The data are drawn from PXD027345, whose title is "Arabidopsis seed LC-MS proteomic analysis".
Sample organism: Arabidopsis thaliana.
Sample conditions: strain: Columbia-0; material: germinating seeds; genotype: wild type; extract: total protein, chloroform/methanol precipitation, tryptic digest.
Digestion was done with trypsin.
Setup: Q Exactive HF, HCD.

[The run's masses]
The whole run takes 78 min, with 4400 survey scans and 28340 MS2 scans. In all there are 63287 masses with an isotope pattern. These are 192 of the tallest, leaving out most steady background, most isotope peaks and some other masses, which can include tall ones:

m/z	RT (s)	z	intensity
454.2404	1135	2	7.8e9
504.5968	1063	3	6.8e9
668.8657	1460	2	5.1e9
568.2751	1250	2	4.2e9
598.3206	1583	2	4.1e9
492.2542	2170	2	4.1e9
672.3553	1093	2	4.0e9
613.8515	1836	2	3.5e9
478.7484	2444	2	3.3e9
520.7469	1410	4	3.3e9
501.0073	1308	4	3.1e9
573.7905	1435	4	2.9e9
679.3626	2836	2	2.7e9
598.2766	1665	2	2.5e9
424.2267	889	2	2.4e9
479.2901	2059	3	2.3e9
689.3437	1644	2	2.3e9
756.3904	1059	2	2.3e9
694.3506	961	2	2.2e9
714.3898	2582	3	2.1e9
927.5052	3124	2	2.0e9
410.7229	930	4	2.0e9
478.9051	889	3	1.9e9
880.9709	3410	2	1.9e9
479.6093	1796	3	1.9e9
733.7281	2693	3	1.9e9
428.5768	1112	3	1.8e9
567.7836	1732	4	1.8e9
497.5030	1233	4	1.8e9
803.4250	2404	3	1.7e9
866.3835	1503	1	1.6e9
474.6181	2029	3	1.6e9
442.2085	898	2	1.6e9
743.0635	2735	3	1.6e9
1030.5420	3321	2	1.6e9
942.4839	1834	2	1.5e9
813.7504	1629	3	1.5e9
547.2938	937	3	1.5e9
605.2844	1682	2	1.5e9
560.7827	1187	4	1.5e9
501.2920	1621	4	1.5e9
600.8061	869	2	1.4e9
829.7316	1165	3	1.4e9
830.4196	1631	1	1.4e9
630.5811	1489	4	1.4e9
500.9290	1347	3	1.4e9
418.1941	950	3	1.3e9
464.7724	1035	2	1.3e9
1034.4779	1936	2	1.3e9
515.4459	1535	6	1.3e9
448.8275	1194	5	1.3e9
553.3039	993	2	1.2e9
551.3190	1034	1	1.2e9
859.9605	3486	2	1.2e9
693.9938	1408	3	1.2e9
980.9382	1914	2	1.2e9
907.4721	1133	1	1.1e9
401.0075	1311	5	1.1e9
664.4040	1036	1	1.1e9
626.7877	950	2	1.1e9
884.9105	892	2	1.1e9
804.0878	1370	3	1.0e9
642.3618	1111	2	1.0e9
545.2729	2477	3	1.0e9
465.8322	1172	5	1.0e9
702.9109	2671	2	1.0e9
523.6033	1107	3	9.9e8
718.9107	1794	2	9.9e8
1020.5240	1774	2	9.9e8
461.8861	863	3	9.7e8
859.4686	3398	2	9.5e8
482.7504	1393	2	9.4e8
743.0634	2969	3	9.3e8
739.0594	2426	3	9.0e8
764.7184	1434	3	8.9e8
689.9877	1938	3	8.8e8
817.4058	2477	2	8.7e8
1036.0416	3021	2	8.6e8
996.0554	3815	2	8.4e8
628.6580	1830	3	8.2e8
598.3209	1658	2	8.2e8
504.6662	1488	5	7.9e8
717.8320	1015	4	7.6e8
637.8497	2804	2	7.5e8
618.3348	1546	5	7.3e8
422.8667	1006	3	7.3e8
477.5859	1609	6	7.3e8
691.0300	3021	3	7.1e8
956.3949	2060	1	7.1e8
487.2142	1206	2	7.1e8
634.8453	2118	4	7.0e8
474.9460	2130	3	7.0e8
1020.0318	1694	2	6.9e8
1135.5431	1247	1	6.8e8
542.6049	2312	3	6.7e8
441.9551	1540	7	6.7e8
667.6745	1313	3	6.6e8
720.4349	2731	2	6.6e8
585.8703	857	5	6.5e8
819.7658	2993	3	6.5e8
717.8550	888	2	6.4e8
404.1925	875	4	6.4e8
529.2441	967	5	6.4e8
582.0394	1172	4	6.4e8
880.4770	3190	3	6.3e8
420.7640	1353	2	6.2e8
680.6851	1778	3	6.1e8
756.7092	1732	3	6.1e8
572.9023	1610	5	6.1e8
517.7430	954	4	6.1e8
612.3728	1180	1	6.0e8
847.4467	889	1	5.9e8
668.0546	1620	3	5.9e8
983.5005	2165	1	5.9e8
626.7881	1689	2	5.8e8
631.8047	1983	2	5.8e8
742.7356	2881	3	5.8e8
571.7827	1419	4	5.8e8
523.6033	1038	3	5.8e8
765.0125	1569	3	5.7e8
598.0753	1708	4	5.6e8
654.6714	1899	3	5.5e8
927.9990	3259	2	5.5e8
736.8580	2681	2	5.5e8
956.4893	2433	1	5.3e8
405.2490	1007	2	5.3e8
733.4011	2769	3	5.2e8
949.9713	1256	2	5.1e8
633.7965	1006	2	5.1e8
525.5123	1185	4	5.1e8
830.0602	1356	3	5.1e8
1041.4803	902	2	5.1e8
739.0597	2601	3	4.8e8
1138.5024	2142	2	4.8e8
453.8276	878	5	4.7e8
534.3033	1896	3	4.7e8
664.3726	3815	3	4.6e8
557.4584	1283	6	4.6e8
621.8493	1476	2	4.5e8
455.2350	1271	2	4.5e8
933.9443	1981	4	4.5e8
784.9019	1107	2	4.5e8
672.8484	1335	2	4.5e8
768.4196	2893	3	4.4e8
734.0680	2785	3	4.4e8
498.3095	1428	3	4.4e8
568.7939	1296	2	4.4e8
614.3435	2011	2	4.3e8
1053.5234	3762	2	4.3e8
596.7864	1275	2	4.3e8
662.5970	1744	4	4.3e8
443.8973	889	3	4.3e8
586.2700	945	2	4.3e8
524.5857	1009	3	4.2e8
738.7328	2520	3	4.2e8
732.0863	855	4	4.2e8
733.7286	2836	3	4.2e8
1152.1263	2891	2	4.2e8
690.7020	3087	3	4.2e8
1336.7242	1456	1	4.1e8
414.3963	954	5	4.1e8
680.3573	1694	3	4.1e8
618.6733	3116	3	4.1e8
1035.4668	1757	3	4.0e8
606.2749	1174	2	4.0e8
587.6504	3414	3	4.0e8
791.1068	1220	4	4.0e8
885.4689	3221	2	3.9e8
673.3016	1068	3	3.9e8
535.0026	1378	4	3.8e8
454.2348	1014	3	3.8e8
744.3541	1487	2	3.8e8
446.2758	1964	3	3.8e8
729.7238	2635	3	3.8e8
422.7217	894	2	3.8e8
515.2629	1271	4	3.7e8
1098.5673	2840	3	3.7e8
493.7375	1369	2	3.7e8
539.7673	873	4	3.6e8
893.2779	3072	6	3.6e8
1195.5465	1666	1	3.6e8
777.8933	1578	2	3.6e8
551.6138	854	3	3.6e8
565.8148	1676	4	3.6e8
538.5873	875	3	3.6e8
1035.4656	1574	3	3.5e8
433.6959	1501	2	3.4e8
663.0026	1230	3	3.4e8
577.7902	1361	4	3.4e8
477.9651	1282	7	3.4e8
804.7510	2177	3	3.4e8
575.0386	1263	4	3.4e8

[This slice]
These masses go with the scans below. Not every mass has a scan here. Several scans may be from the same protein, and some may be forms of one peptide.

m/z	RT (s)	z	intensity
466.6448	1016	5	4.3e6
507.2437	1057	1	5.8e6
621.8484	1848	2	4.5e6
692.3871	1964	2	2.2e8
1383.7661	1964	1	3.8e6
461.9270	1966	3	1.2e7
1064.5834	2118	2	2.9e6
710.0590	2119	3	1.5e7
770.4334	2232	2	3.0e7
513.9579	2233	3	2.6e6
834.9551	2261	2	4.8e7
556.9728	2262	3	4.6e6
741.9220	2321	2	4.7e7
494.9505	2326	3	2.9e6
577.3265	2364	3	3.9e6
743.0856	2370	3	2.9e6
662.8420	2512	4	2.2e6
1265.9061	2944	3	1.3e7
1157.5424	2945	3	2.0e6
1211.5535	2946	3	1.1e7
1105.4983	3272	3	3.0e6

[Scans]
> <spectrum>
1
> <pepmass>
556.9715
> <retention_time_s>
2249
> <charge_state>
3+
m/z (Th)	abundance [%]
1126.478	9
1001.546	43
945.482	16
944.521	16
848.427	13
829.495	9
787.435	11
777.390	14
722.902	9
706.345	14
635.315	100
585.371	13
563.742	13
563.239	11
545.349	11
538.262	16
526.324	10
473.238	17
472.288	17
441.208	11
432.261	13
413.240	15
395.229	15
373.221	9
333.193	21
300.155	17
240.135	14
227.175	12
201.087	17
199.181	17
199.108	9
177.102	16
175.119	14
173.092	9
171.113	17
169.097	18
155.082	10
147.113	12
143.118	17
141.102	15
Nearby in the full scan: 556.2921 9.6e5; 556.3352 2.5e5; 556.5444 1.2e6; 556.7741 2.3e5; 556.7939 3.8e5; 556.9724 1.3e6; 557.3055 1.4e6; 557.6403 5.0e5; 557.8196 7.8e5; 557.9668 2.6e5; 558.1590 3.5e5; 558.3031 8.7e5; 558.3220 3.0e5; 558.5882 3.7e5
Assignments: 441.208 y4; 538.262 y5 +P; 635.315 y6 +P; 777.390 y8 +AA; 848.427 y9 +A; 945.482 y10 +P; 201.087 b2 +EA; 300.155 b3 +V; 413.240 b4 +I; 526.324 b5 +L; 395.229 b4-H2O; 173.092 a2; 141.102 internal PA-CO; 143.118 internal AV-CO; 169.097 internal PA; 171.113 internal AV; 199.108 internal PT; 199.181 internal IL-CO; 227.175 internal IL; 240.135 internal PAA
What it could be: {"EAVILPTPAAAPPHVGE": "firm"}

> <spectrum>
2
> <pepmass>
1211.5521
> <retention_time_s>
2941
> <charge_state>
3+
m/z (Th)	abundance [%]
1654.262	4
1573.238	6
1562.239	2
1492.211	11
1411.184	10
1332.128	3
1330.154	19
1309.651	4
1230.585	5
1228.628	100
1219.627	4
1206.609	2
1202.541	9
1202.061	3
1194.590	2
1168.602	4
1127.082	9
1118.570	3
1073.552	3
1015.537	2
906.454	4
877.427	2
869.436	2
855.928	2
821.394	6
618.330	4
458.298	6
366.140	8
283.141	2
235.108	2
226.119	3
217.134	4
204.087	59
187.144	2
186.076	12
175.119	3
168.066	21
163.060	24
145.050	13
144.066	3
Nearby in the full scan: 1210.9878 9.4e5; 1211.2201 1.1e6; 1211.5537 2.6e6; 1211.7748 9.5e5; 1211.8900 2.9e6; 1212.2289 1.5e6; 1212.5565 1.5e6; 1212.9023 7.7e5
Assignments: 175.119 y1 +R; 821.394 y6; 855.928 y15++; 906.454 y16++ +T; 187.144 a2; 144.066 HexNAc fragment oxonium; 168.066 HexNAc-2H2O oxonium; 186.076 HexNAc-H2O oxonium; 204.087 HexNAc oxonium; 366.140 HexHexNAc oxonium; 1127.082 Y0++; 1228.628 Y1++; 1330.154 Y2++; 1411.184 Y3++; 1492.211 Y4++; 1573.238 Y5++
What it could be: {"TLN[Glycan:HexNAc2Hex6]LTSLSIAFGVDEETMRR at M+1": "good"}

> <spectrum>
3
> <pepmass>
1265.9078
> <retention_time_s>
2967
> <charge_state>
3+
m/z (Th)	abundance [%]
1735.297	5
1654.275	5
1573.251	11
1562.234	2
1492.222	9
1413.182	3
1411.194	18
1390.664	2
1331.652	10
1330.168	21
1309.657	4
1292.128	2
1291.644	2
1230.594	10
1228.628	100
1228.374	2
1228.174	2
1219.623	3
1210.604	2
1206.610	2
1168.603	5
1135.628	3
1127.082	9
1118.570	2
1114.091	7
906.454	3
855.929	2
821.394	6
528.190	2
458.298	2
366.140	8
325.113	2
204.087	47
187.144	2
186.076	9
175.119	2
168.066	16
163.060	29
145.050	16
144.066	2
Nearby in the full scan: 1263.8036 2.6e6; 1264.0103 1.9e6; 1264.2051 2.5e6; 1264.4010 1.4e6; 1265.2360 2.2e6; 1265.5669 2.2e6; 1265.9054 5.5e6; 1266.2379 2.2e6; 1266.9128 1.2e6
Assignments: 175.119 y1 +R; 821.394 y6; 855.929 y15++; 906.454 y16++ +T; 187.144 a2; 144.066 HexNAc fragment oxonium; 168.066 HexNAc-2H2O oxonium; 186.076 HexNAc-H2O oxonium; 204.087 HexNAc oxonium; 366.140 HexHexNAc oxonium; 528.190 Hex2HexNAc oxonium; 1127.082 Y0++; 1228.628 Y1++; 1330.168 Y2++; 1411.194 Y3++; 1492.222 Y4++; 1573.251 Y5++
What it could be: {"TLN[Glycan:HexNAc2Hex7]LTSLSIAFGVDEETMRR at M+2": "good"}

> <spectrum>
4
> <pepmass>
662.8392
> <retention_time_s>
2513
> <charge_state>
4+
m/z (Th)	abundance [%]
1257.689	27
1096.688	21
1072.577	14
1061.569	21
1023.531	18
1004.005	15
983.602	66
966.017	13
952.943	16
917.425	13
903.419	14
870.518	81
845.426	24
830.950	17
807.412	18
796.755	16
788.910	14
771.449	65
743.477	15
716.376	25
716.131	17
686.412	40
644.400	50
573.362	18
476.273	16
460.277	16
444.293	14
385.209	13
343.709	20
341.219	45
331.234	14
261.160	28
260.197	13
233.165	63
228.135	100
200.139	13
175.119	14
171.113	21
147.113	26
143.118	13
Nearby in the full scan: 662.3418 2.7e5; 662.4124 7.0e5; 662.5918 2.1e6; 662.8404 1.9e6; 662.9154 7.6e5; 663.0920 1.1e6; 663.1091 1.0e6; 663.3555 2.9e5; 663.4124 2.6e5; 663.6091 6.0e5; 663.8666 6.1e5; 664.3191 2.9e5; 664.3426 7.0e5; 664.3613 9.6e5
Assignments: -
What it could be: no reliable match

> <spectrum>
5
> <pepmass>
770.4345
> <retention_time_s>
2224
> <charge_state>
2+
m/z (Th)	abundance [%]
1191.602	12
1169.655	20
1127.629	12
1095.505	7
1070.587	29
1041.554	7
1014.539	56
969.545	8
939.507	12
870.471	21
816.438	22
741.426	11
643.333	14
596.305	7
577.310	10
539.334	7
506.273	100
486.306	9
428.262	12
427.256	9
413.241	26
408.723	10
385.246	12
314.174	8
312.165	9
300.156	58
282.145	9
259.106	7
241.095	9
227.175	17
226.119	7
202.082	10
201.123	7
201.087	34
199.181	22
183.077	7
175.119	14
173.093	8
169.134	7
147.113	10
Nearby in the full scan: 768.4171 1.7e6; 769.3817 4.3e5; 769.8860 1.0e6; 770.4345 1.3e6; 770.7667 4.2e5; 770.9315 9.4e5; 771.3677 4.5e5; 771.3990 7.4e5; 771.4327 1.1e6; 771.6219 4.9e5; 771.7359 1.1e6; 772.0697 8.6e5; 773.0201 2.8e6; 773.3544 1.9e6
Against scan 1, this peptide measures about 129.04 Da lighter. Recurring here: that scan's b2, b3 and b4. Moved by the same mass: scan 1's y4 to 312.165 (y3 here), y6 to 506.273 (y5 here), y10 to 816.438 (y9 here).
Assignments: 312.165 y3 +HVG; 506.273 y5 +PP; 577.310 y6 +A; 816.438 y9 +PAA; 408.723 y9++; 1014.539 y11 +PT; 1127.629 y12 +L; 201.087 b2 +EA; 300.156 b3 +V; 413.241 b4 +I; 183.077 b2-H2O; 282.145 b3-H2O; 173.093 a2; 385.246 a4; 199.181 internal IL-CO; 227.175 internal IL
What it could be: {"EAVILPTPAAAPPHVG": "firm"}

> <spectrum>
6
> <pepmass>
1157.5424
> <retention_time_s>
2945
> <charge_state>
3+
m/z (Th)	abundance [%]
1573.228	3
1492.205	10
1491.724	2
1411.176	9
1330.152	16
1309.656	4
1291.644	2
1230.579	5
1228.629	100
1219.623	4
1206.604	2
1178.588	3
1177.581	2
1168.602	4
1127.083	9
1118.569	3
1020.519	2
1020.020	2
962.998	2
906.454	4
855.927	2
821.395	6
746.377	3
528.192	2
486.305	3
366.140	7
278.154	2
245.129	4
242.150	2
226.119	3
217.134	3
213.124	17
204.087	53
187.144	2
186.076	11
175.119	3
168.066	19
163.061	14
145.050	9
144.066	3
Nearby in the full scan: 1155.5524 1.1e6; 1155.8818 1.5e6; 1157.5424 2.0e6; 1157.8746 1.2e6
Assignments: 175.119 y1 +R; 821.395 y6; 855.927 y15++; 906.454 y16++ +T; 962.998 y17++ +L; 1020.020 y18++ +N; 187.144 a2; 144.066 HexNAc fragment oxonium; 168.066 HexNAc-2H2O oxonium; 186.076 HexNAc-H2O oxonium; 204.087 HexNAc oxonium; 366.140 HexHexNAc oxonium; 528.192 Hex2HexNAc oxonium; 1127.083 Y0++; 1228.629 Y1++; 1330.152 Y2++; 1492.205 Y4++; 1020.519 y18++ isotope
What it could be: {"TLNLTSLSIAFGVDEETMRR plus an N-glycan near 1216 Da; its composition is open, taking the precursor as the M+1 isotope peak": "good"}

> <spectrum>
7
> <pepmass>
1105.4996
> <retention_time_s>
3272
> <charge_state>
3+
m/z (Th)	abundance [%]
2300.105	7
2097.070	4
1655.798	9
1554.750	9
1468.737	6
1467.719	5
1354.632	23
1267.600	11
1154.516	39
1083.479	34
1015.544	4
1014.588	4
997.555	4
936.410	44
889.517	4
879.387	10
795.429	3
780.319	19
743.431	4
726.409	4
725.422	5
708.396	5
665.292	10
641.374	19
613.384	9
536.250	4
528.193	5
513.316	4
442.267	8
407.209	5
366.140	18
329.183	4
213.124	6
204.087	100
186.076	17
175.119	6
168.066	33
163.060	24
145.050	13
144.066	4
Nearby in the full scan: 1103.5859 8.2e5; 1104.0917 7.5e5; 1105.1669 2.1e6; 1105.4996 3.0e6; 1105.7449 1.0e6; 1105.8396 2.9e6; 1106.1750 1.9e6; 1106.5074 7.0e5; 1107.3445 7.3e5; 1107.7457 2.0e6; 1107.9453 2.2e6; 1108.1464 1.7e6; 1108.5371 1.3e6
Assignments: -
What it could be: unidentified

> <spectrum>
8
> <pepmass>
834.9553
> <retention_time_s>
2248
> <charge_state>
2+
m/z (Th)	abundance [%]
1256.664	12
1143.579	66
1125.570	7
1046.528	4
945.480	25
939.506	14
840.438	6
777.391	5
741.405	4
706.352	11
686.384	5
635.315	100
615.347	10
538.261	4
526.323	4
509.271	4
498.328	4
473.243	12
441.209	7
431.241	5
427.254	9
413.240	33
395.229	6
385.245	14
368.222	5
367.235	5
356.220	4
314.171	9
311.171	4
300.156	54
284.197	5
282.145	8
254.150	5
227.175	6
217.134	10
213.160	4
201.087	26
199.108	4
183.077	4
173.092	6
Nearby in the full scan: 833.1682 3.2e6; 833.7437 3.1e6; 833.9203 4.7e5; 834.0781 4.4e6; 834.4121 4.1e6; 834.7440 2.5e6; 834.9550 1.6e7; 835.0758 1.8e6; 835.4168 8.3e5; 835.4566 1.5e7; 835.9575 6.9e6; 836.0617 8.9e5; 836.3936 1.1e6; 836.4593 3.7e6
The same neutral mass as scan 1, at another charge and at about the same time. The peaks in common include that scan's b3, b4, b5, y4, y5, y6, y8 and y10.
Assignments: 441.209 y4; 538.261 y5 +P; 635.315 y6 +P; 706.352 y7 +A; 777.391 y8 +A; 945.480 y10 +PA; 473.243 y10++; 1046.528 y11 +T; 1143.579 y12 +P; 1256.664 y13 +L; 201.087 b2 +EA; 300.156 b3 +V; 413.240 b4 +I; 526.323 b5 +L; 1125.570 y12-H2O; 183.077 b2-H2O; 282.145 b3-H2O; 395.229 b4-H2O; 173.092 a2; 385.245 a4; 498.328 a5; 199.108 internal PT; 213.160 internal VI; 227.175 internal IL; 284.197 internal AVI; 311.171 internal PAAA; 431.241 internal PPHV; 509.271 internal PTPAAA
What it could be: {"EAVILPTPAAAPPHVGE": "firm"}

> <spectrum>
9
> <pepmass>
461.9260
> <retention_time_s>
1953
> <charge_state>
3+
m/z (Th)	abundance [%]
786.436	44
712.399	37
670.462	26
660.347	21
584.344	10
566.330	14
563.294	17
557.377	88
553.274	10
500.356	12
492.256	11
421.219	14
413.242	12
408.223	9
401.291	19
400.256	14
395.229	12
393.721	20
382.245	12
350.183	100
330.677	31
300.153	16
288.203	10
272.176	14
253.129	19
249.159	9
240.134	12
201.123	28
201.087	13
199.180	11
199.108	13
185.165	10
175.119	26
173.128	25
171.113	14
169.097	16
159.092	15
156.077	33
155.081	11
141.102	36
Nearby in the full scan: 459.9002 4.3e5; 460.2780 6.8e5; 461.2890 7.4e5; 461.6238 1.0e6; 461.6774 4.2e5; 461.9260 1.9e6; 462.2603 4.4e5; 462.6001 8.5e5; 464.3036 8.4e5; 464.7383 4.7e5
Against scan 5, the neutral mass is about 156.10 Da lighter. Shared peaks include that scan's b2, b3 and b4. Moved by the same mass, divided by the ion's charge: scan 5's y5 to 350.183 (y3 here), y6 to 421.219 (y4 here), y9 to 660.347 (y7 here), y9++ to 330.677 (y7++ here).
Assignments: 156.077 y1 +H; 253.129 y2 +P; 350.183 y3 +P; 421.219 y4 +A; 492.256 y5 +A; 563.294 y6 +A; 660.347 y7 +P; 330.677 y7++; 201.087 b2 +EA; 300.153 b3 +V; 413.242 b4 +I; 395.229 b4-H2O; 240.134 internal PAA; 408.223 internal PAAAP
What it could be: {"EAVILPTPAAAPPH": "firm"}

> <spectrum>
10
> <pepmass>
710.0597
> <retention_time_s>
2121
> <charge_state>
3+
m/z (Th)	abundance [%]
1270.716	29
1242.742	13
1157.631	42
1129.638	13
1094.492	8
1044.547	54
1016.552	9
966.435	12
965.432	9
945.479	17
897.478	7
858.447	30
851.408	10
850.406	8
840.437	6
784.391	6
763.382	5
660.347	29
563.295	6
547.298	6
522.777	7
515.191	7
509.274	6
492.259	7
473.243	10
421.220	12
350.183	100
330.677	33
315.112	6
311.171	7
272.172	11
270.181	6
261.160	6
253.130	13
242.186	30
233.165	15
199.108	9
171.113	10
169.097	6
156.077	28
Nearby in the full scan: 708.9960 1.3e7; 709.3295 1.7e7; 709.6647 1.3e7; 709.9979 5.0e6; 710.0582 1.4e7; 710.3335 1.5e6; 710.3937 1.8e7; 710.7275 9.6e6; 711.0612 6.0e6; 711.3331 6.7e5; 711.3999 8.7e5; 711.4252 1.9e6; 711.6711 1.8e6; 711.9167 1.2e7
Compared with scan 9, the neutral mass is about 744.40 Da heavier. Shared peaks include scan 9's y1, y2, y3, y4, y5, y6, y7 and y7++. Shifted by that mass: scan 9's b2 to 945.479 (b8 here), b3 to 1044.547 (b9 here), b4 to 1157.631 (b10 here).
Assignments: 156.077 y1 +H; 253.130 y2 +P; 350.183 y3 +P; 421.220 y4 +A; 492.259 y5 +A; 563.295 y6 +A; 660.347 y7 +P; 330.677 y7++; 858.447 y9 +PT; 261.160 b2 +FI; 945.479 b8; 473.243 b8++; 1044.547 b9 +V; 522.777 b9++; 1157.631 b10 +I; 1270.716 b11 +L; 840.437 y9-H2O; 233.165 a2; 1016.552 a9; 1129.638 a10; 169.097 internal PA; 171.113 internal AV; 199.108 internal PT; 311.171 internal PAAA; 509.274 internal PTPAAA
What it could be: {"FIEAQREAVILPTPAAAPPH": "firm"}

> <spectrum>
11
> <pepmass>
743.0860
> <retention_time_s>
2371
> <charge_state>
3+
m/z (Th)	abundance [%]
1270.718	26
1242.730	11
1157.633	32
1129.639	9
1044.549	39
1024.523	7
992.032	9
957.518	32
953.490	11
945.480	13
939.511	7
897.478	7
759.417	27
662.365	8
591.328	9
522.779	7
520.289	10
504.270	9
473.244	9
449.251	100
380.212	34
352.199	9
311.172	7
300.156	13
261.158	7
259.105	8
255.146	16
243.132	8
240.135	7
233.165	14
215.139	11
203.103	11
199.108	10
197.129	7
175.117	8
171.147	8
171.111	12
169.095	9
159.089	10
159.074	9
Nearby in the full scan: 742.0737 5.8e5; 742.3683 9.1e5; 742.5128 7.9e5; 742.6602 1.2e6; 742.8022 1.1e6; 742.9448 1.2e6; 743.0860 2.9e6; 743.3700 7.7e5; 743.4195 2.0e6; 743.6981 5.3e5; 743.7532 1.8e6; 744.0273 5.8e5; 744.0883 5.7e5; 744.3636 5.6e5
Against scan 10, the neutral mass is about 99.08 Da heavier. The peaks in common include scan 10's b2, b8, b8++, b9, b9++, b10 and b11. Shifted by that mass: scan 10's y2 to 352.199 (y3 here), y3 to 449.251 (y4 here), y4 to 520.289 (y5 here), y5 to 591.328 (y6 here), y6 to 662.365 (y7 here).
Assignments: 255.146 y2 +HV; 352.199 y3 +P; 449.251 y4 +P; 520.289 y5 +A; 591.328 y6 +A; 662.365 y7 +A; 759.417 y8 +P; 380.212 y8++; 957.518 y10 +PT; 261.158 b2 +FI; 945.480 b8; 473.244 b8++; 1044.549 b9 +V; 522.779 b9++; 1157.633 b10 +I; 1270.718 b11 +L; 939.511 y10-H2O; 233.165 a2; 1129.639 a10; 1242.730 a11; 199.108 internal PT; 215.139 internal IE-CO; 240.135 internal PAA; 243.132 internal IE; 300.156 internal EAV; 311.172 internal PAAA
What it could be: {"FIEAQREAVILPTPAAAPPHV": "firm"}

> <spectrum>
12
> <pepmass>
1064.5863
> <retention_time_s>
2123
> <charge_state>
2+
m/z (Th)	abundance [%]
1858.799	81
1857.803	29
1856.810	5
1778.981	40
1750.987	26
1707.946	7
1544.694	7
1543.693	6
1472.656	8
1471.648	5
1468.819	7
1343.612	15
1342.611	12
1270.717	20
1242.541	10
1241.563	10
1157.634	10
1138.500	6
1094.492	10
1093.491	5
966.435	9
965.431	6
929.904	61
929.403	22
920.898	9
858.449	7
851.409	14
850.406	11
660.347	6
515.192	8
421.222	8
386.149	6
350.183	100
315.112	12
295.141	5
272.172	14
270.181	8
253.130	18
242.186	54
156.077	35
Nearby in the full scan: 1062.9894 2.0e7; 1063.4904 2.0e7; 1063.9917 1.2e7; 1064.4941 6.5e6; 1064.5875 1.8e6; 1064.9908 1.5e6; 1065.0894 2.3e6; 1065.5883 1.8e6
The same neutral mass as scan 10, at another charge and at about the same time. Recurring here: scan 10's b10, b11, y1, y2, y3, y4, y7 and y9.
Assignments: 156.077 y1 +H; 253.130 y2 +P; 350.183 y3 +P; 421.222 y4 +A; 660.347 y7 +PAA; 858.449 y9 +PT; 1157.634 b10; 1270.717 b11 +L; 1468.819 b13 +PT; 1707.946 b16 +PAA; 1778.981 b17 +A; 1750.987 a17
What it could be: {"FIEAQREAVILPTPAAAPPH": "good"}

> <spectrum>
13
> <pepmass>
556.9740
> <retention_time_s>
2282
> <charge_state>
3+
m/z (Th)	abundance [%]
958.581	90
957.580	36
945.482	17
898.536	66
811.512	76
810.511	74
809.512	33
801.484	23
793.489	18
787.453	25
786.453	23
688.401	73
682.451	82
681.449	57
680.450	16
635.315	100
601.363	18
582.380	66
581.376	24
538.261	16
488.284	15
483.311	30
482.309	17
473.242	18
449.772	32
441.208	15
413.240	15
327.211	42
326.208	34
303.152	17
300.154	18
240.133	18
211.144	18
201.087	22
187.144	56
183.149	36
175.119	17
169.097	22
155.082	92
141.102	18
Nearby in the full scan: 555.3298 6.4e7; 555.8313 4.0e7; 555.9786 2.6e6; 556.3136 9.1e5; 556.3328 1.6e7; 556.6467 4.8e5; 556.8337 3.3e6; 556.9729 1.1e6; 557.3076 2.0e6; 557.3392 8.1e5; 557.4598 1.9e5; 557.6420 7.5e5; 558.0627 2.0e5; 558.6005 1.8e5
The same neutral mass as scan 8, in a different charge state. Recurring here: that scan's b2, b3, b4, y4, y5, y6, y10 and y10++.
Assignments: 441.208 y4; 538.261 y5 +P; 635.315 y6 +P; 945.482 y10; 473.242 y10++; 201.087 b2 +EA; 300.154 b3 +V; 413.240 b4 +I
What it could be: {"EAVILPTPAAAPPHVGE": "good"}

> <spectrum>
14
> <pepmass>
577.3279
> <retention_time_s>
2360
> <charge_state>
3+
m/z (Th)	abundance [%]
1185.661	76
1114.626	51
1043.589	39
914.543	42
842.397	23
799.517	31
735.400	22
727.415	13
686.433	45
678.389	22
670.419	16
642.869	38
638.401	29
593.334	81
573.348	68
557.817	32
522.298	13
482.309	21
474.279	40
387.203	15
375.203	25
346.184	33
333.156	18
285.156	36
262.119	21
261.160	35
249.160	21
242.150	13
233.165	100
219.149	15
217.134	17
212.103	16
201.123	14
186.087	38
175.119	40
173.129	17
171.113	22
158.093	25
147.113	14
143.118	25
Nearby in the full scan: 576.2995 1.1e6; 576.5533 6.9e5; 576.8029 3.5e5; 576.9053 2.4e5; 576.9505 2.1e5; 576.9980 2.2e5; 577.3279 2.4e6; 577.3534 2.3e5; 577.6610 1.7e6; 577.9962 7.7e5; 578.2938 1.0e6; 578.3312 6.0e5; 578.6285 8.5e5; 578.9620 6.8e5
Assignments: 175.119 y1 +R; 346.184 y3 +GN; 474.279 y4 +K; 573.348 y5 +V; 686.433 y6 +I; 799.517 y7 +L; 914.543 y8 +D; 1043.589 y9 +E; 522.298 y9++; 1114.626 y10 +A; 557.817 y10++; 1185.661 y11 +A; 593.334 y11++; 642.869 y12++ +V; 678.389 y13++ +A; 261.160 b2 +LF; 375.203 b3 +N; 158.093 y1-NH3; 233.165 a2; 143.118 internal AV-CO; 171.113 internal AV; 186.087 internal NA; 242.150 internal AVA; 262.119 internal FN; 285.156 internal NAV; 333.156 internal FNA
What it could be: {"LFNAVAAEDLIVKGNR": "firm"}

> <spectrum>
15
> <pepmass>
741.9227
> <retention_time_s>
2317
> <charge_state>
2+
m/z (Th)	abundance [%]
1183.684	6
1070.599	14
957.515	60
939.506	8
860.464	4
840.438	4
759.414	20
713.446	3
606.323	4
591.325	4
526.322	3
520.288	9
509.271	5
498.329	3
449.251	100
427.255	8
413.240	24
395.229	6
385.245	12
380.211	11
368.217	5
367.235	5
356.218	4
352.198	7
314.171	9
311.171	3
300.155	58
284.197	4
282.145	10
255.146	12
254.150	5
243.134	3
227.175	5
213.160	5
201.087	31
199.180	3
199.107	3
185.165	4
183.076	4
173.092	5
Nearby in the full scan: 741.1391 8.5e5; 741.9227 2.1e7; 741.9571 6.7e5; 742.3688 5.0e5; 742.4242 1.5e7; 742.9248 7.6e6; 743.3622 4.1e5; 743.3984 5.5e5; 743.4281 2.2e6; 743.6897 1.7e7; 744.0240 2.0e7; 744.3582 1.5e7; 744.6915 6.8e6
Relative to scan 5, the neutral mass is about 57.02 Da lighter. Recurring here: scan 5's b2, b3 and b4. Shifted by that mass, divided by the ion's charge: that scan's y3 to 255.146 (y2 here), y5 to 449.251 (y4 here), y6 to 520.288 (y5 here), y9 to 759.414 (y8 here), y9++ to 380.211 (y8++ here).
Assignments: 255.146 y2 +HV; 352.198 y3 +P; 449.251 y4 +P; 520.288 y5 +A; 591.325 y6 +A; 759.414 y8 +PA; 380.211 y8++; 860.464 y9 +T; 957.515 y10 +P; 1070.599 y11 +L; 1183.684 y12 +I; 201.087 b2 +EA; 300.155 b3 +V; 413.240 b4 +I; 526.322 b5 +L; 939.506 y10-H2O; 183.076 b2-H2O; 282.145 b3-H2O; 395.229 b4-H2O; 173.092 a2; 385.245 a4; 498.329 a5; 185.165 internal VI-CO; 199.107 internal PT; 199.180 internal IL-CO; 213.160 internal VI; 227.175 internal IL; 284.197 internal AVI; 311.171 internal PAAA; 509.271 internal PTPAAA
What it could be: {"EAVILPTPAAAPPHV": "firm"}

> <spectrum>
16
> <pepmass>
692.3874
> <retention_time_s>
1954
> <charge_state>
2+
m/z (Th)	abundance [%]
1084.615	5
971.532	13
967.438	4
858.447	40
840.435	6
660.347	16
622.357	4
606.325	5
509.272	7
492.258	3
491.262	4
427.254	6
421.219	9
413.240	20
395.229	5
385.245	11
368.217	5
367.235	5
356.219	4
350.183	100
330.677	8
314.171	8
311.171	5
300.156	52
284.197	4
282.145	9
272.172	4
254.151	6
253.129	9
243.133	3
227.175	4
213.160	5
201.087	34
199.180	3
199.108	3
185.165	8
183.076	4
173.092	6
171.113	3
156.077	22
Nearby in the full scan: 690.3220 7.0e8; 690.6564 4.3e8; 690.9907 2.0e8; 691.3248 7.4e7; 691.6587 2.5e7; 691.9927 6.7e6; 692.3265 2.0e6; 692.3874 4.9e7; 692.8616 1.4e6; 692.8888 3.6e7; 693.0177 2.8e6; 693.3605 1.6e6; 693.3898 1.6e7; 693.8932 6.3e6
Same neutral mass as scan 9, in a different charge state and at about the same time. Recurring here: scan 9's b4, y1, y2, y3, y4, y5, y7 and y7++.
Assignments: 156.077 y1 +H; 253.129 y2 +P; 350.183 y3 +P; 421.219 y4 +A; 492.258 y5 +A; 660.347 y7 +PA; 330.677 y7++; 858.447 y9 +PT; 971.532 y10 +L; 1084.615 y11 +I; 201.087 b2 +EA; 300.156 b3 +V; 413.240 b4 +I; 840.435 y9-H2O; 183.076 b2-H2O; 282.145 b3-H2O; 395.229 b4-H2O; 173.092 a2; 385.245 a4; 171.113 internal AV; 185.165 internal VI-CO; 199.108 internal PT; 199.180 internal IL-CO; 213.160 internal VI; 227.175 internal IL; 284.197 internal AVI; 311.171 internal PAAA; 509.272 internal PTPAAA
What it could be: {"EAVILPTPAAAPPH": "firm"}

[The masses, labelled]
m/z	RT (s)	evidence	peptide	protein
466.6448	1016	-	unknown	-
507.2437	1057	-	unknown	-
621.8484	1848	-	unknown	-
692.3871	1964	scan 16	EAVILPTPAAAPPH	At2g28490
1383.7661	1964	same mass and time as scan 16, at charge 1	EAVILPTPAAAPPH	At2g28490
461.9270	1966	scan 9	EAVILPTPAAAPPH	At2g28490
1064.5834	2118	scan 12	FIEAQREAVILPTPAAAPPH	At2g28490
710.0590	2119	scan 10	FIEAQREAVILPTPAAAPPH	At2g28490
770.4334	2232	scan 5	EAVILPTPAAAPPHVG	At2g28490
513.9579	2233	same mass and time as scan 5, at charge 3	EAVILPTPAAAPPHVG	At2g28490
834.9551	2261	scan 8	EAVILPTPAAAPPHVGE	At2g28490
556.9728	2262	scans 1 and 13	EAVILPTPAAAPPHVGE	At2g28490
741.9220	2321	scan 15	EAVILPTPAAAPPHV	At2g28490
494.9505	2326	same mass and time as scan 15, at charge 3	EAVILPTPAAAPPHV	At2g28490
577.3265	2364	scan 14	LFNAVAAEDLIVKGNR	THI1
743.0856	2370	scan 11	FIEAQREAVILPTPAAAPPHV	At2g28490
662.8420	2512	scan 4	unknown	-
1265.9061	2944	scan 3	TLN[Glycan:HexNAc2Hex7]LTSLSIAFGVDEETMRR at M+2	At2g28490
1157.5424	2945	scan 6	TLNLTSLSIAFGVDEETMRR, glycosylated (about 1216 Da of glycan, composition uncertain), taking the precursor as the M+1 isotope peak	At2g28490
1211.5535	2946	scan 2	TLN[Glycan:HexNAc2Hex6]LTSLSIAFGVDEETMRR at M+1	At2g28490
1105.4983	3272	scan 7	unknown	-

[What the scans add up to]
- Scans 1, 2, 3, 5, 6, 8, 9, 10, 11, 12, 13, 15 and 16: 7 peptides of Vicilin-like seed storage protein At2g28490 (At2g28490, Q9SK09). These scans cover residues 462-504 of its 511 residues.